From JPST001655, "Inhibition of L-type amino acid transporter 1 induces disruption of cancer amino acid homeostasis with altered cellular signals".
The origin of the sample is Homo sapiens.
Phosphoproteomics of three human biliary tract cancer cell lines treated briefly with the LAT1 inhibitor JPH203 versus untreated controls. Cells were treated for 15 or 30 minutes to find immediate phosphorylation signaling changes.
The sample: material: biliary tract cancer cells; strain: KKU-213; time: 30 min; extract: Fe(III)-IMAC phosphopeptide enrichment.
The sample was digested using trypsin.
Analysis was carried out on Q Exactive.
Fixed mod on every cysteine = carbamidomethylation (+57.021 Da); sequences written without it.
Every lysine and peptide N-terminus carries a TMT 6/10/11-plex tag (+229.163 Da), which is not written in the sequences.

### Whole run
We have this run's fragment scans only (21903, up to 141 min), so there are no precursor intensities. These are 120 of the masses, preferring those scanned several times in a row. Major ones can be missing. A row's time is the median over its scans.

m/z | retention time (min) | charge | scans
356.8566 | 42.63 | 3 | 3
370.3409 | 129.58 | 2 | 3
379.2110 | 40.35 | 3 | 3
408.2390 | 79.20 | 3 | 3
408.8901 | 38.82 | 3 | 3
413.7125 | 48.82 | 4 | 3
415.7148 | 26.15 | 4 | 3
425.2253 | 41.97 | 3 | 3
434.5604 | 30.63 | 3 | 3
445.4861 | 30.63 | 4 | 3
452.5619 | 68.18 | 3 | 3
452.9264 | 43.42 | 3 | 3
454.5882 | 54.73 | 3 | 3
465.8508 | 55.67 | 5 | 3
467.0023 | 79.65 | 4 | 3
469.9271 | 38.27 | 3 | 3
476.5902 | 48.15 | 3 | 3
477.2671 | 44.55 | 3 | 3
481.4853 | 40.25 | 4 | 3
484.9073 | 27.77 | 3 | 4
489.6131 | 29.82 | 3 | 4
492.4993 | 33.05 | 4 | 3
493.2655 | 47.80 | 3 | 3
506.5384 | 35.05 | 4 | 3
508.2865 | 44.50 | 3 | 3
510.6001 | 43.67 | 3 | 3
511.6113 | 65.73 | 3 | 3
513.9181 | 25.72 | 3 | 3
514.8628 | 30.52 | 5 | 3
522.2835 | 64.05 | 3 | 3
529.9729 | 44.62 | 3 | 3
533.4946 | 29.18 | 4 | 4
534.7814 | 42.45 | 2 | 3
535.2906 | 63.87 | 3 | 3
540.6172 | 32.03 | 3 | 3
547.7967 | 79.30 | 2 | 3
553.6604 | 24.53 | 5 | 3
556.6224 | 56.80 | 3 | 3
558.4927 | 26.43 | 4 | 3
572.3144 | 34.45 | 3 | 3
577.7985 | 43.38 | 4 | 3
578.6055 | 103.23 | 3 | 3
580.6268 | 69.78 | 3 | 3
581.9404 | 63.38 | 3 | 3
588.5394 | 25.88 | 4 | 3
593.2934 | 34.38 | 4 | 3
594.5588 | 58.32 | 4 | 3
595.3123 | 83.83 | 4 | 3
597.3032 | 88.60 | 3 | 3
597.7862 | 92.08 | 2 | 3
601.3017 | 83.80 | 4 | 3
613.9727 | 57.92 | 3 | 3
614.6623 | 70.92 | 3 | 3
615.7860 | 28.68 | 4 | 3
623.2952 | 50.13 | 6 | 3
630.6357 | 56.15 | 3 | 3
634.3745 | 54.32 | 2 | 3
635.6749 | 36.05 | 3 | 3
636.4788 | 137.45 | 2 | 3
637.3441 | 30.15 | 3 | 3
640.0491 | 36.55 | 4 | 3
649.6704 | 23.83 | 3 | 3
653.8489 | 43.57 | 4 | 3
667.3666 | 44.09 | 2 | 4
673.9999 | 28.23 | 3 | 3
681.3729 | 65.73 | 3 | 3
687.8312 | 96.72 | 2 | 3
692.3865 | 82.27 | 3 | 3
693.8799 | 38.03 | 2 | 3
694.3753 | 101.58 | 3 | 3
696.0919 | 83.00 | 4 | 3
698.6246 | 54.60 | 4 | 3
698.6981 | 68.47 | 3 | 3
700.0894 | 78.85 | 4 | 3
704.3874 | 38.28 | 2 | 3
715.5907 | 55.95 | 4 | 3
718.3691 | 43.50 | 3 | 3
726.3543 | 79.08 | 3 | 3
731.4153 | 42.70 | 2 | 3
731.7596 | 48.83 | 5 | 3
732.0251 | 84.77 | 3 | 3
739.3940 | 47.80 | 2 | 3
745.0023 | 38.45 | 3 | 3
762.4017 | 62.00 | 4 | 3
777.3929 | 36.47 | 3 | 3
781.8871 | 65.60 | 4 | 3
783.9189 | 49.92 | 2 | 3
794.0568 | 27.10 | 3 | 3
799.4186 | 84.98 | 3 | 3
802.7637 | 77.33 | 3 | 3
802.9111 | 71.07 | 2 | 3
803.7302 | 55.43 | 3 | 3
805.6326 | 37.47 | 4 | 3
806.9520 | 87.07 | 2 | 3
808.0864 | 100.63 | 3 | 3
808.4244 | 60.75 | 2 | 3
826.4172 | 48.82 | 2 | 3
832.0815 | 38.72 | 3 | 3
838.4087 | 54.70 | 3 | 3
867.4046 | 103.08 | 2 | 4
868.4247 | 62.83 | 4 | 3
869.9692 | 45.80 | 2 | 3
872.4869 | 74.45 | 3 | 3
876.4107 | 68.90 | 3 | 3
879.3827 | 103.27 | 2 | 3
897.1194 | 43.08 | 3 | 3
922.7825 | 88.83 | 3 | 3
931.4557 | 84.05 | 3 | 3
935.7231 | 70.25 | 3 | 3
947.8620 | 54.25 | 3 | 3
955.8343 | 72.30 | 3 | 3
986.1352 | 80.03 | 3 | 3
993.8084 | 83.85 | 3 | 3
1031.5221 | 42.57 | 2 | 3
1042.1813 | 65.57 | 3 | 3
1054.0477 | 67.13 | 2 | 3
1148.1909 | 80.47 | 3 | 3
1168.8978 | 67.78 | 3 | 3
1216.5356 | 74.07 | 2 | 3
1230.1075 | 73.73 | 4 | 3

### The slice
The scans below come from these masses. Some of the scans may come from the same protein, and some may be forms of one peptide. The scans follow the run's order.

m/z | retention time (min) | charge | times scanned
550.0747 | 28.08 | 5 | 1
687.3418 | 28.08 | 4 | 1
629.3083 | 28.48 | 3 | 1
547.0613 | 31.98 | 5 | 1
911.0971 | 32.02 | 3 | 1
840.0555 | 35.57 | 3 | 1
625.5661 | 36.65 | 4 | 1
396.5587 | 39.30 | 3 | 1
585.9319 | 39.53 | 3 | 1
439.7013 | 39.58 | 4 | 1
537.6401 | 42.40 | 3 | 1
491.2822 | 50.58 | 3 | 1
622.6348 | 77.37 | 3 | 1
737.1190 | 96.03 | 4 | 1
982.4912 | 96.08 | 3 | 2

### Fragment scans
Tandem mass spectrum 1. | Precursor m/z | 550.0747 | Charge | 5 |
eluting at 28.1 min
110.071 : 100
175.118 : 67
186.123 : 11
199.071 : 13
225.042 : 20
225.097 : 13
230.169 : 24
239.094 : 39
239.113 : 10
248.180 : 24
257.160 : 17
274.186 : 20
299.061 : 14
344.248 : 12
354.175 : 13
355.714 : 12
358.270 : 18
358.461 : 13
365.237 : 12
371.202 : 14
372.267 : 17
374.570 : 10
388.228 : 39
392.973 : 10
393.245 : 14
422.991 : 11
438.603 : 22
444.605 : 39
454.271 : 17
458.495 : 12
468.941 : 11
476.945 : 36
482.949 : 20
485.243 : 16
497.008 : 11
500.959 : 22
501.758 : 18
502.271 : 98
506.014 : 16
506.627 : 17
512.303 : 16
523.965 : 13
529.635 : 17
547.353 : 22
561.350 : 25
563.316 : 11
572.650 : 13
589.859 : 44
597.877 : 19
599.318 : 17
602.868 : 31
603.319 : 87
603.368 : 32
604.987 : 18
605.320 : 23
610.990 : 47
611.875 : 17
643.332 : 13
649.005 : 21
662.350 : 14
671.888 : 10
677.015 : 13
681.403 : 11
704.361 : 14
Plausible peptides:
  RKPGSHTHS(+79.97)ASEDNTTNNVR (prob. 40%)
  RKPGSHT(+79.97)HSASEDNTTNNVR (prob. 35%)
  RKPGSHTHSAS(+79.97)EDNTTNNVR (prob. 15%)
Source protein: Protein jagged-1 (JAG1, P78504)
Interpreted peaks (best match): 175.118 y1, 274.186 y2, 388.228 y3, 502.271 y4, 603.319 y5, 704.361 y6, 372.267 b2++, 561.350 b6++, 374.570 b6+++, 611.875 b7++, 257.160 y2-NH3, 371.202 y3-NH3, 485.243 y4-NH3, 602.868 b7-H2O++, 671.888 b8-NH3++, 225.097 internal SH, 239.113 internal HT, 110.071 Imm-H, 230.169 cleaved tag, 603.368 b7-H2O++ 13C

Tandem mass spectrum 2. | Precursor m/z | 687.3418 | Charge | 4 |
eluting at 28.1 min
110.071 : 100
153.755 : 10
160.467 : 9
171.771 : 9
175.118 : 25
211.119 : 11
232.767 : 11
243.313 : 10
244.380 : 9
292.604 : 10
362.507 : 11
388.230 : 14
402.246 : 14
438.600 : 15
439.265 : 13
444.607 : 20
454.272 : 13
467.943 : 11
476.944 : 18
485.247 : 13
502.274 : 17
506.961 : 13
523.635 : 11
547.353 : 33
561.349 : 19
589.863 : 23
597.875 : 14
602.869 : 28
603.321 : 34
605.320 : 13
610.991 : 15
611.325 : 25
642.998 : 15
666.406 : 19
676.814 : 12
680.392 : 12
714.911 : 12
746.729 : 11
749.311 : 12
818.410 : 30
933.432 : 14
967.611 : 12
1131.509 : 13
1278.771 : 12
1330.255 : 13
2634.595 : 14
Plausible peptides:
  RKPGSHT(+79.97)HSASEDNTTNNVR (prob. 60%)
  RKPGSHTHS(+79.97)ASEDNTTNNVR (prob. 20%)
Source protein: Protein jagged-1 (JAG1, P78504)
Interpreted peaks (best match): 175.118 y1, 388.230 y3, 502.274 y4, 603.321 y5, 818.410 y7, 933.432 y8, 561.349 b6++, 485.247 y4-NH3, 1131.509 y10-H2O, 967.611 b5-NH3, 602.869 b7-H3PO4++, 714.911 b9-H3PO4++, 110.071 Imm-H

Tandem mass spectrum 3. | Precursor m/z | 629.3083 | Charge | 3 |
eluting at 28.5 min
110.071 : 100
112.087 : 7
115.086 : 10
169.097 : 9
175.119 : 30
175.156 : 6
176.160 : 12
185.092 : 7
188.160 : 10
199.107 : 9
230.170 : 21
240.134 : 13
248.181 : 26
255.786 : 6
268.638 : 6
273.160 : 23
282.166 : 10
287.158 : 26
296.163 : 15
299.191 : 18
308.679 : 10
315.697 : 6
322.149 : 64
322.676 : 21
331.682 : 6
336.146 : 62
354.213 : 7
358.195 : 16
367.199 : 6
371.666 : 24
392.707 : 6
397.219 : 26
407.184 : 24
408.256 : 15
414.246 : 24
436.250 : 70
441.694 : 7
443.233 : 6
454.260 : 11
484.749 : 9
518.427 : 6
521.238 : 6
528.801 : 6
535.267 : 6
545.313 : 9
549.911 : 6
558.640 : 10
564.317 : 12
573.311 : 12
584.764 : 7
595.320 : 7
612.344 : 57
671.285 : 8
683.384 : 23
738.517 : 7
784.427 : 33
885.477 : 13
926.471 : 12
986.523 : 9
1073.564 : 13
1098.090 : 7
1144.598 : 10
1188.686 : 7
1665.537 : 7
Plausible peptides:
  S(+79.97)HHAASTTTAPTPAAR (prob. 99%)
Source protein: E3 ubiquitin-protein ligase HUWE1 (HUWE1, Q7Z6Z7)
Interpreted peaks: 175.119 y1, 414.246 y4, 612.344 y6, 683.384 y7, 784.427 y8, 885.477 y9, 986.523 y10, 1073.564 y11, 1144.598 y12, 671.285 b3, 336.146 b3++, 371.666 b4++, 407.184 b5++, 397.219 y4-NH3, 595.320 y6-NH3, 436.250 b2-H3PO4, 573.311 b3-H3PO4, 287.158 b3-H3PO4++, 322.676 b4-H3PO4++, 358.195 b5-H3PO4++, 441.694 b6-H2O++, 169.097 internal AP, 199.107 internal PT, 240.134 internal PAA, 367.199 internal APTP, 110.071 Imm-H, 112.087 Imm-R-NH3, 230.170 cleaved tag

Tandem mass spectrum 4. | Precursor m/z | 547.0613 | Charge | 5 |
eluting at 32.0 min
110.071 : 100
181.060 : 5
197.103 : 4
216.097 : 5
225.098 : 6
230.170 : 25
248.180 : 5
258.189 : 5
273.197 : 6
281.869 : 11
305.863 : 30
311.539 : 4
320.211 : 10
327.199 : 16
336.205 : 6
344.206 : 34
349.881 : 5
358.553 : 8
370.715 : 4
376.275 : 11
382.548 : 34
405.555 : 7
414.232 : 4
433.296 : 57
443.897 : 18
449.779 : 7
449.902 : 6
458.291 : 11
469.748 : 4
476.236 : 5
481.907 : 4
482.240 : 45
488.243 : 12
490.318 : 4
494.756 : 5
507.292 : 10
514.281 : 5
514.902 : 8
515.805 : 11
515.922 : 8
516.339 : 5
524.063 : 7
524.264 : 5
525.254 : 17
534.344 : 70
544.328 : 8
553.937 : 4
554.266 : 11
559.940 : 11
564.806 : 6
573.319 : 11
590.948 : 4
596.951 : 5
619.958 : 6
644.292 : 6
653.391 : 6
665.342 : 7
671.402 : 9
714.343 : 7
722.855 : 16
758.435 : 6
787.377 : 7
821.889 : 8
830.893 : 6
Plausible peptides:
  GRKDDDS(+79.97)DDESQSSHTGK (prob. 99%)
Source protein: E3 UFM1-protein ligase 1 (UFL1, O94874)
Interpreted peaks: 376.275 y1, 433.296 y2, 534.344 y3, 671.402 y4, 336.205 y4++, 758.435 y5, 458.291 b4++, 305.863 b4+++, 515.805 b5++, 344.206 b5+++, 573.319 b6++, 382.548 b6+++, 514.902 b9+++, 516.339 y3-H2O, 653.391 y4-H2O, 327.199 y4-H2O++, 370.715 y5-H2O++, 414.232 y6-H2O++, 449.779 b4-NH3++, 507.292 b5-NH3++, 564.806 b6-NH3++, 665.342 b8-H3PO4++, 722.855 b9-H3PO4++, 787.377 b10-H3PO4++, 830.893 b11-H3PO4++, 197.103 internal SH-CO, 216.097 internal SQ, 225.098 internal SH, 110.071 Imm-H, 230.170 cleaved tag

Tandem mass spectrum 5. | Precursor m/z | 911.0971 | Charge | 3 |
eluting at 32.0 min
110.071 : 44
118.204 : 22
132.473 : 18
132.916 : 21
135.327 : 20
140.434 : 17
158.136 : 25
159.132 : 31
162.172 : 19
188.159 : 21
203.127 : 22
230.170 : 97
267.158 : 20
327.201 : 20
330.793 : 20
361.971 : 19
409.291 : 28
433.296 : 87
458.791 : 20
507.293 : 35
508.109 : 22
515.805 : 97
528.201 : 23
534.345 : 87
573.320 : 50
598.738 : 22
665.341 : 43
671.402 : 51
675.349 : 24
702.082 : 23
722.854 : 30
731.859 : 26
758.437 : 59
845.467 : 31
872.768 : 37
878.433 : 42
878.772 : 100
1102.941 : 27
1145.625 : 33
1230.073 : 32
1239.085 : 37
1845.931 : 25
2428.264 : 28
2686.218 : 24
Same neutral mass as scan 4, in a different charge state and at about the same time. Shared peaks include scan 4's b5++, b6++, y2, y3, y4 and y5.
Plausible peptides:
  GRKDDDS(+79.97)DDESQSSHTGK (prob. 98%)
Source protein: E3 UFM1-protein ligase 1 (UFL1, O94874)
Interpreted peaks: 433.296 y2, 534.345 y3, 671.402 y4, 758.437 y5, 845.467 y6, 515.805 b5++, 1145.625 b6, 573.320 b6++, 327.201 y4-H2O++, 507.293 b5-NH3++, 665.341 b8-H3PO4++, 722.854 b9-H3PO4++, 878.433 precursor-H3PO4+++, 110.071 Imm-H, 230.170 cleaved tag, 878.772 precursor-H3PO4+++ 13C

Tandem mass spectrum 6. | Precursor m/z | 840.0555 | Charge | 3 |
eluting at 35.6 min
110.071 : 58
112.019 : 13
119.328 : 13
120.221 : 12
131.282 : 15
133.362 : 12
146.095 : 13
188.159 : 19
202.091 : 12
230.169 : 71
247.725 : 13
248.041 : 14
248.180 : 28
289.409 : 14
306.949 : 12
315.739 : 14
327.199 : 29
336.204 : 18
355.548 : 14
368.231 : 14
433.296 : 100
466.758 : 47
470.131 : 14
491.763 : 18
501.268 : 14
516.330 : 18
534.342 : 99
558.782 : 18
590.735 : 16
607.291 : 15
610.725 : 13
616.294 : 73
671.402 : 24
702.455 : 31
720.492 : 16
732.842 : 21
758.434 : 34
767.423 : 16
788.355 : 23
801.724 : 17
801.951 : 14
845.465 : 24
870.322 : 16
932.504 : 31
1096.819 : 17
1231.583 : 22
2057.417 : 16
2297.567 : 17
Relative to scan 5, this peptide measures about 213.12 Da lighter. The peaks in common include scan 5's y2, y3, y4, y5 and y6. Shifted by that mass, divided by the ion's charge: that scan's b6 to 932.504 (b4 here), b6++ to 466.758 (b4++ here).
Plausible peptides:
  KDDDS(+79.97)DDESQSSHTGK (prob. 99%)
Source protein: E3 UFM1-protein ligase 1 (UFL1, O94874)
Interpreted peaks: 433.296 y2, 534.342 y3, 671.402 y4, 336.204 y4++, 758.434 y5, 845.465 y6, 702.455 b2, 932.504 b4, 466.758 b4++, 516.330 y3-H2O, 327.199 y4-H2O++, 501.268 b5-H3PO4++, 558.782 b6-H3PO4++, 1231.583 b7-H3PO4, 616.294 b7-H3PO4++, 788.355 b10-H3PO4++, 110.071 Imm-H, 230.169 cleaved tag

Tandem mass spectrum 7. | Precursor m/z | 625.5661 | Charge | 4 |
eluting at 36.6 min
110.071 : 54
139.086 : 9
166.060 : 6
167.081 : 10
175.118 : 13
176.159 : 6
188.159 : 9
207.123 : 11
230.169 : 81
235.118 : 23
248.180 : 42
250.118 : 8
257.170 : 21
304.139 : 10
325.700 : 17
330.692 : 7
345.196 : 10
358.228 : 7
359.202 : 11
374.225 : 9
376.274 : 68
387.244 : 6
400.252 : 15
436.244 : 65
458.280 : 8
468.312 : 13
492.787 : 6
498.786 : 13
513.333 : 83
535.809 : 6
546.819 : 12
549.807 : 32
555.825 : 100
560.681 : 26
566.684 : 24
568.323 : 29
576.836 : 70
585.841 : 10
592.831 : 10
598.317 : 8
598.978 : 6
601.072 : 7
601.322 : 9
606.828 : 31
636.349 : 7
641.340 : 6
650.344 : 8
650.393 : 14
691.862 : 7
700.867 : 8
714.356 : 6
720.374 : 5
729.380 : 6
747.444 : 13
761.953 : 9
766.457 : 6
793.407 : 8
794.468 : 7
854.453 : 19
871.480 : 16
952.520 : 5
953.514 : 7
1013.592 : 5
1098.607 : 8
Plausible peptides:
  VRPSSDLNNSTGQS(+79.97)PHHK (prob. 90%)
Source protein: MAP/microtubule affinity-regulating kinase 3 (MARK3, P27448)
Interpreted peaks: 376.274 y1, 513.333 y2, 257.170 y2++, 650.393 y3, 325.700 y3++, 747.444 y4, 374.225 y4++, 871.480 b6, 436.244 b6++, 492.787 b7++, 1098.607 b8, 549.807 b8++, 606.828 b9++, 650.344 b10++, 700.867 b11++, 729.380 b12++, 793.407 b13++, 468.312 b2-NH3, 854.453 b6-NH3, 598.317 b9-NH3++, 641.340 b10-H2O++, 691.862 b11-H2O++, 720.374 b12-H2O++, 601.072 precursor-H3PO4++++, 207.123 internal PH-CO, 235.118 internal PH, 110.071 Imm-H, 230.169 cleaved tag, 601.322 precursor-H3PO4++++ 13C

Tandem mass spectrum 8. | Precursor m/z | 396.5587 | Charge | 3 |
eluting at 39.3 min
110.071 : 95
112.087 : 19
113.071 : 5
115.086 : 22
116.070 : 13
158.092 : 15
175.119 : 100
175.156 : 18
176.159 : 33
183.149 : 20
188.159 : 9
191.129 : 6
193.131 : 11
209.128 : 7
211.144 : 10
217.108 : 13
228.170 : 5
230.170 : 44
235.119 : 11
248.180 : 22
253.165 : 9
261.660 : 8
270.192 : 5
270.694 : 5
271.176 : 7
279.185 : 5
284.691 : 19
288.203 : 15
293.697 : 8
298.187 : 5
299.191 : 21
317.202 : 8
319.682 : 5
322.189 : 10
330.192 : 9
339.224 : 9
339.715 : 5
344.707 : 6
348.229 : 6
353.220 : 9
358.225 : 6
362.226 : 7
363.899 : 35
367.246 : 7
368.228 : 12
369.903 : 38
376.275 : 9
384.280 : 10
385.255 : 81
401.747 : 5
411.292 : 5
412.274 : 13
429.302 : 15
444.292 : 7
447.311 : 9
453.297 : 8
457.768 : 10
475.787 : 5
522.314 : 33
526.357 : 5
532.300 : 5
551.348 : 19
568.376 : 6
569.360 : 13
Plausible peptides:
  S(+79.97)LRHPLR (prob. 99%)
Source protein: Plakophilin-2 (PKP2, Q99959)
Interpreted peaks: 175.119 y1, 288.203 y2, 385.255 y3, 193.131 y3++, 522.314 y4, 261.660 y4++, 339.715 y5++, 158.092 y1-NH3, 270.192 y2-H2O, 271.176 y2-NH3, 367.246 y3-H2O, 368.228 y3-NH3, 412.274 b2-H3PO4, 568.376 b3-H3PO4, 284.691 b3-H3PO4++, 353.220 b4-H3PO4++, 401.747 b5-H3PO4++, 363.899 precursor-H3PO4+++, 183.149 internal PL-CO, 211.144 internal PL, 235.119 internal HP, 110.071 Imm-H, 112.087 Imm-R-NH3, 230.170 cleaved tag

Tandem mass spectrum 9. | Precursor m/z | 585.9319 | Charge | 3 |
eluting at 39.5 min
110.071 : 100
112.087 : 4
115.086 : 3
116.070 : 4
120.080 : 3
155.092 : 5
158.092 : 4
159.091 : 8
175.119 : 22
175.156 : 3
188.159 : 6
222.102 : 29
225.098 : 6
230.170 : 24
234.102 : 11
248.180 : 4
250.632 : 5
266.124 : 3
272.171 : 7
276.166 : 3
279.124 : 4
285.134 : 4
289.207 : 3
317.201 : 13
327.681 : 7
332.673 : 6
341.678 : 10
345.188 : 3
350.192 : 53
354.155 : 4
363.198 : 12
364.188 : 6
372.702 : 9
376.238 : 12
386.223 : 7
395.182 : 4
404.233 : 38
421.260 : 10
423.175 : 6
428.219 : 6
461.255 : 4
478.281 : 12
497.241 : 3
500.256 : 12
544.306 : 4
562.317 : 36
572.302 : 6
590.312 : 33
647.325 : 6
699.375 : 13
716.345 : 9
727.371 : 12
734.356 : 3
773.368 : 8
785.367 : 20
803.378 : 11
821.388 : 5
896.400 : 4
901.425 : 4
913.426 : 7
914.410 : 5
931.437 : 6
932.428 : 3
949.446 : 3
Plausible peptides:
  SSWHQS(+79.97)SFHSTR (prob. 70%)
  SSWHQSS(+79.97)FHSTR (prob. 30%)
Source protein: Plakophilin-2 (PKP2, Q99959)
Interpreted peaks (best match): 175.119 y1, 276.166 y2, 363.198 y3, 500.256 y4, 250.632 y4++, 647.325 y5, 734.356 y6, 317.201 b1, 404.233 b2, 590.312 b3, 727.371 b4, 364.188 b4++, 428.219 b5++, 158.092 y1-NH3, 345.188 y3-H2O, 716.345 y6-H2O, 803.378 y7-H3PO4, 931.437 y8-H3PO4, 386.223 b2-H2O, 572.302 b3-H2O, 289.207 a1, 376.238 a2, 562.317 a3, 699.375 a4, 225.098 internal HS, 266.124 internal HQ, 285.134 internal FH, 110.071 Imm-H, 112.087 Imm-R-NH3, 120.080 Imm-F, 159.091 Imm-W, 230.170 cleaved tag

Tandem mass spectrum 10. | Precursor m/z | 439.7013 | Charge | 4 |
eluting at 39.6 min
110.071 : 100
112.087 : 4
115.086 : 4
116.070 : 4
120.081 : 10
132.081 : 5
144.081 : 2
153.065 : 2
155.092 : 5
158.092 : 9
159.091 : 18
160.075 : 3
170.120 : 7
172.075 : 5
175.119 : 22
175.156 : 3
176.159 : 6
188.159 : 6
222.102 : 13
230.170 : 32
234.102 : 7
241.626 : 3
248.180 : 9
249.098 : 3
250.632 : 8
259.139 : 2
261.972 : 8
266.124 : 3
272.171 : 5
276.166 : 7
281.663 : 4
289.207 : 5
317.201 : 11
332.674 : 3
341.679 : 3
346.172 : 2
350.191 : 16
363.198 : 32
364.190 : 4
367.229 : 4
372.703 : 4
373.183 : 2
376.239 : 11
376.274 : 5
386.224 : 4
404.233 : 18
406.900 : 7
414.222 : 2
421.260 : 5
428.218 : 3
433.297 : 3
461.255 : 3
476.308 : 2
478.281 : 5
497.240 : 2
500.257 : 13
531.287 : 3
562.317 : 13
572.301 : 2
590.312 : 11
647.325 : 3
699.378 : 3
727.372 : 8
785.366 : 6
Plausible peptides:
  SSWHQS(+79.97)SFHSTR (prob. 50%)
  SSWHQSS(+79.97)FHSTR (prob. 45%)
Source protein: Plakophilin-2 (PKP2, Q99959)
Interpreted peaks (best match): 175.119 y1, 276.166 y2, 363.198 y3, 500.257 y4, 250.632 y4++, 647.325 y5, 317.201 b1, 404.233 b2, 590.312 b3, 727.372 b4, 364.190 b4++, 428.218 b5++, 158.092 y1-NH3, 259.139 y2-NH3, 346.172 y3-NH3, 241.626 y4-H2O++, 386.224 b2-H2O, 572.301 b3-H2O, 289.207 a1, 376.239 a2, 562.317 a3, 699.378 a4, 266.124 internal HQ, 110.071 Imm-H, 112.087 Imm-R-NH3, 120.081 Imm-F, 159.091 Imm-W, 230.170 cleaved tag

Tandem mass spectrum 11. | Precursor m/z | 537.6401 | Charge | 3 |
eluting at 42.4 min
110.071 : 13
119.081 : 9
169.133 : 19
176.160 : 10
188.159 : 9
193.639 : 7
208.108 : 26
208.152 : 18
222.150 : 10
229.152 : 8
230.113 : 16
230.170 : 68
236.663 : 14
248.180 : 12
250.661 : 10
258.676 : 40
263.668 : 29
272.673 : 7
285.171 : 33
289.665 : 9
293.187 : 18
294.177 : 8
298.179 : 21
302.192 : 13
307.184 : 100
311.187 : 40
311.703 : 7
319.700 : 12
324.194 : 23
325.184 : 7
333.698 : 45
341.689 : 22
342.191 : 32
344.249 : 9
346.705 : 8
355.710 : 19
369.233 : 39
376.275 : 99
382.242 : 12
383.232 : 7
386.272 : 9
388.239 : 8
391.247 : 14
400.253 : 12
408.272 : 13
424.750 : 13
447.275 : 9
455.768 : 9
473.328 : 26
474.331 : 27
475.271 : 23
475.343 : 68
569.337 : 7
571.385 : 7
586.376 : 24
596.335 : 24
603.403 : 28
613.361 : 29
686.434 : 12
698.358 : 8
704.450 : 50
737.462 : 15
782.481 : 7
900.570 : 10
Plausible peptides:
  RGTS(+79.97)PVTQVK (prob. 80%)
  RGT(+79.97)SPVTQVK (prob. 20%)
Source protein: Transcription factor SOX-6 (SOX6, P35712)
Interpreted peaks (best match): 376.275 y1, 475.343 y2, 603.403 y3, 704.450 y4, 900.570 y6, 386.272 b1, 193.639 b1++, 222.150 b2++, 272.673 b3++, 586.376 y3-NH3, 686.434 y4-H2O, 263.668 b3-H2O++, 613.361 b4-H3PO4, 307.184 b4-H3PO4++, 355.710 b5-H3PO4++, 455.768 b7-H3PO4++, 569.337 b9-H3PO4++, 230.170 cleaved tag

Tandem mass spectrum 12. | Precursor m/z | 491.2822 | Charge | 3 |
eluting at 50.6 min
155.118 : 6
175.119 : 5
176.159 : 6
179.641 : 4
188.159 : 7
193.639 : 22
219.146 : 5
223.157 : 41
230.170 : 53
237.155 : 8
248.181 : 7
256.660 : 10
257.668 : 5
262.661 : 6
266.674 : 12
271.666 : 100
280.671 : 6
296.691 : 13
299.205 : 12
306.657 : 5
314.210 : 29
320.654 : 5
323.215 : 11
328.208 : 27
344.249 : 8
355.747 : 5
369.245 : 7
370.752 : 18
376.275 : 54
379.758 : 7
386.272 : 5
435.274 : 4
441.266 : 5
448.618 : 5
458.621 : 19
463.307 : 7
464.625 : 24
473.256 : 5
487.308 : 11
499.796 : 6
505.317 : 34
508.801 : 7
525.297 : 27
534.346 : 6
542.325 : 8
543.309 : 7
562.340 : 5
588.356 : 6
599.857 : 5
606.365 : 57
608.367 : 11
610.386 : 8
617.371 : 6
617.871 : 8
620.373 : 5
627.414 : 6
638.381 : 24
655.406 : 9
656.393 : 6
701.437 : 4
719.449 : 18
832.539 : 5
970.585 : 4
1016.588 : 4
Plausible peptides:
  RSS(+79.97)LLTEK (prob. 95%)
  RS(+79.97)SLLTEK (prob. 5%)
Source protein: E3 ubiquitin-protein ligase HUWE1 (HUWE1, Q7Z6Z7)
Interpreted peaks (best match): 376.275 y1, 505.317 y2, 606.365 y3, 719.449 y4, 832.539 y5, 386.272 b1, 193.639 b1++, 237.155 b2++, 320.654 b3++, 487.308 y2-H2O, 588.356 y3-H2O, 701.437 y4-H2O, 542.325 b3-H3PO4, 271.666 b3-H3PO4++, 655.406 b4-H3PO4, 328.208 b4-H3PO4++, 435.274 b6-H3PO4++, 499.796 b7-H3PO4++, 458.621 precursor-H3PO4+++, 230.170 cleaved tag

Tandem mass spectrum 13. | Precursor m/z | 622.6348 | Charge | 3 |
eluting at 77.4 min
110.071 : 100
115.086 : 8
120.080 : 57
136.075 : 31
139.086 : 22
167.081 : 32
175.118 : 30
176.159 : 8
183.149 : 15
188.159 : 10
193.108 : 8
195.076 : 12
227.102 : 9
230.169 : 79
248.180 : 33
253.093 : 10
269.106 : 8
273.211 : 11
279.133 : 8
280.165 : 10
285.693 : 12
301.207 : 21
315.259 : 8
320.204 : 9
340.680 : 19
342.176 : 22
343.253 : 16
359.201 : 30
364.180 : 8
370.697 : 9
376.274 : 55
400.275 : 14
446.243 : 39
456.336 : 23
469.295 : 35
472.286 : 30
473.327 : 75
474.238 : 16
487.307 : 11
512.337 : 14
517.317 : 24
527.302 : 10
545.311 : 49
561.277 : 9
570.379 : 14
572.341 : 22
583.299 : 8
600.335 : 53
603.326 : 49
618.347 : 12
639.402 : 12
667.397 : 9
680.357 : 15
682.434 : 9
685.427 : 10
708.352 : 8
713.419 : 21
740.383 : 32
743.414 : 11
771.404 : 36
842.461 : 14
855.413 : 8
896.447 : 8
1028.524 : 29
Plausible peptides:
  AVS(+79.97)MLEADHMLPSR (prob. 99%)
Source protein: Plakophilin-2 (PKP2, Q99959)
Interpreted peaks: 175.118 y1, 359.201 y3, 472.286 y4, 603.326 y5, 740.383 y6, 370.697 y6++, 855.413 y7, 301.207 b1, 400.275 b2, 342.176 y3-NH3, 469.295 b3-H3PO4, 600.335 b4-H3PO4, 713.419 b5-H3PO4, 842.461 b6-H3PO4, 1028.524 b8-H3PO4, 583.299 b9-H3PO4++, 273.211 a1, 110.071 Imm-H, 230.169 cleaved tag

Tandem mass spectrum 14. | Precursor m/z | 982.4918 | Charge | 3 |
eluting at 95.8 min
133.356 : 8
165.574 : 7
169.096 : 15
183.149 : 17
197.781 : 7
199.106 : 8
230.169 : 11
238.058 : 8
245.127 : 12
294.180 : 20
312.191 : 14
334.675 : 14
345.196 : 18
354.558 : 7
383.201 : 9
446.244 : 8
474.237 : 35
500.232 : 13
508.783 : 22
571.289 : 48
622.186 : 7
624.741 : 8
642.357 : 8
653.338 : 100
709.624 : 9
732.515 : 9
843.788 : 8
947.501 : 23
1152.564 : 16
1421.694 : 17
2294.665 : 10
Plausible peptides:
  DEPPPLS(+79.97)PAPLTPATPSSLDPFFSR (prob. 80%)
  DEPPPLSPAPLT(+79.97)PATPSSLDPFFSR (prob. 10%)
Source protein: E3 ubiquitin-protein ligase HUWE1 (HUWE1, Q7Z6Z7)
Interpreted peaks (best match): 653.338 y5, 1152.564 y10, 1421.694 y13, 345.196 b1, 474.237 b2, 571.289 b3, 245.127 y2-NH3, 947.501 b7-H3PO4, 446.244 a2, 169.096 internal PA, 199.106 internal TP, 294.180 internal PLT-H2O, 312.191 internal PLT, 500.232 internal PSSLD, 230.169 cleaved tag

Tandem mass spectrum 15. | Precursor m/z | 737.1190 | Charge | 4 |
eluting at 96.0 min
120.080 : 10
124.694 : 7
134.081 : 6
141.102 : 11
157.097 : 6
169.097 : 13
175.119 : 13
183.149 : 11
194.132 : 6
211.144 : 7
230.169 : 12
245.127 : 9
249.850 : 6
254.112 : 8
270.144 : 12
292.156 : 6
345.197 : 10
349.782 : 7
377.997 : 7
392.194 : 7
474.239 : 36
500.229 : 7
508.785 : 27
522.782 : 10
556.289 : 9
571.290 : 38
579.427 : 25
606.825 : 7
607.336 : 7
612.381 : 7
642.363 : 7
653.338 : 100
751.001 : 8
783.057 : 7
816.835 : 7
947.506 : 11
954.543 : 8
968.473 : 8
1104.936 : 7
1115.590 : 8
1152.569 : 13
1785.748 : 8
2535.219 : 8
Plausible peptides:
  DEPPPLS(+79.97)PAPLTPATPSSLDPFFSR (prob. 90%)
Source protein: E3 ubiquitin-protein ligase HUWE1 (HUWE1, Q7Z6Z7)
Interpreted peaks: 175.119 y1, 556.289 y4, 653.338 y5, 968.473 y8, 1152.569 y10, 345.197 b1, 474.239 b2, 571.290 b3, 245.127 y2-NH3, 392.194 y3-NH3, 947.506 b7-H3PO4, 1115.590 b9-H3PO4, 141.102 internal PA-CO, 169.097 internal PA, 183.149 internal PL-CO, 211.144 internal PL, 270.144 internal TPA, 120.080 Imm-F, 230.169 cleaved tag

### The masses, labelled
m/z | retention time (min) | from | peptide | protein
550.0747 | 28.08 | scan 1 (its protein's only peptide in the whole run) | RKPGSHTHS(+79.97)ASEDNTTNNVR (site uncertain) | JAG1 (rests on one peptide)
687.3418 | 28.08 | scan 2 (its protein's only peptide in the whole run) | RKPGSHT(+79.97)HSASEDNTTNNVR (site uncertain) | JAG1 (rests on one peptide)
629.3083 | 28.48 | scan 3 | S(+79.97)HHAASTTTAPTPAAR | HUWE1
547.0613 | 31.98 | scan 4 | GRKDDDS(+79.97)DDESQSSHTGK | UFL1
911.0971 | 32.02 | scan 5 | GRKDDDS(+79.97)DDESQSSHTGK | UFL1
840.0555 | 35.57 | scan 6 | KDDDS(+79.97)DDESQSSHTGK | UFL1
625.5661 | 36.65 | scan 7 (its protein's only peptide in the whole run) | VRPSSDLNNSTGQS(+79.97)PHHK | MARK3 (rests on one peptide)
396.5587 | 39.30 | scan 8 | S(+79.97)LRHPLR | PKP2
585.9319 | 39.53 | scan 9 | SSWHQS(+79.97)SFHSTR (site uncertain) | PKP2
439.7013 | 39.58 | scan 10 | SSWHQS(+79.97)SFHSTR (site uncertain) | PKP2
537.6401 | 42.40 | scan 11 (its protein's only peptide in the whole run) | RGTS(+79.97)PVTQVK (site uncertain) | SOX6 (rests on one peptide)
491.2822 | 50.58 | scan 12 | RSS(+79.97)LLTEK (site uncertain) | HUWE1
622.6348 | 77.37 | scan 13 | AVS(+79.97)MLEADHMLPSR | PKP2
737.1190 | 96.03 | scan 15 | DEPPPLS(+79.97)PAPLTPATPSSLDPFFSR | HUWE1
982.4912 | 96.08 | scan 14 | DEPPPLS(+79.97)PAPLTPATPSSLDPFFSR (site uncertain) | HUWE1

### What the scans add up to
- Scans 3, 12, 14 and 15: 3 peptides of E3 ubiquitin-protein ligase HUWE1 (HUWE1, Q7Z6Z7). These scans cover residues 1084-1099, 3445-3452 and 3913-3937 of its 4374 residues.
- Scans 4, 5 and 6: 2 peptides of E3 UFM1-protein ligase 1 (UFL1, O94874). These scans cover residues 452-469 of its 794 residues.
- Scans 8, 9, 10 and 13: 3 peptides of Plakophilin-2 (PKP2, Q99959). These scans cover residues 140-146, 288-299 and 356-369 of its 881 residues.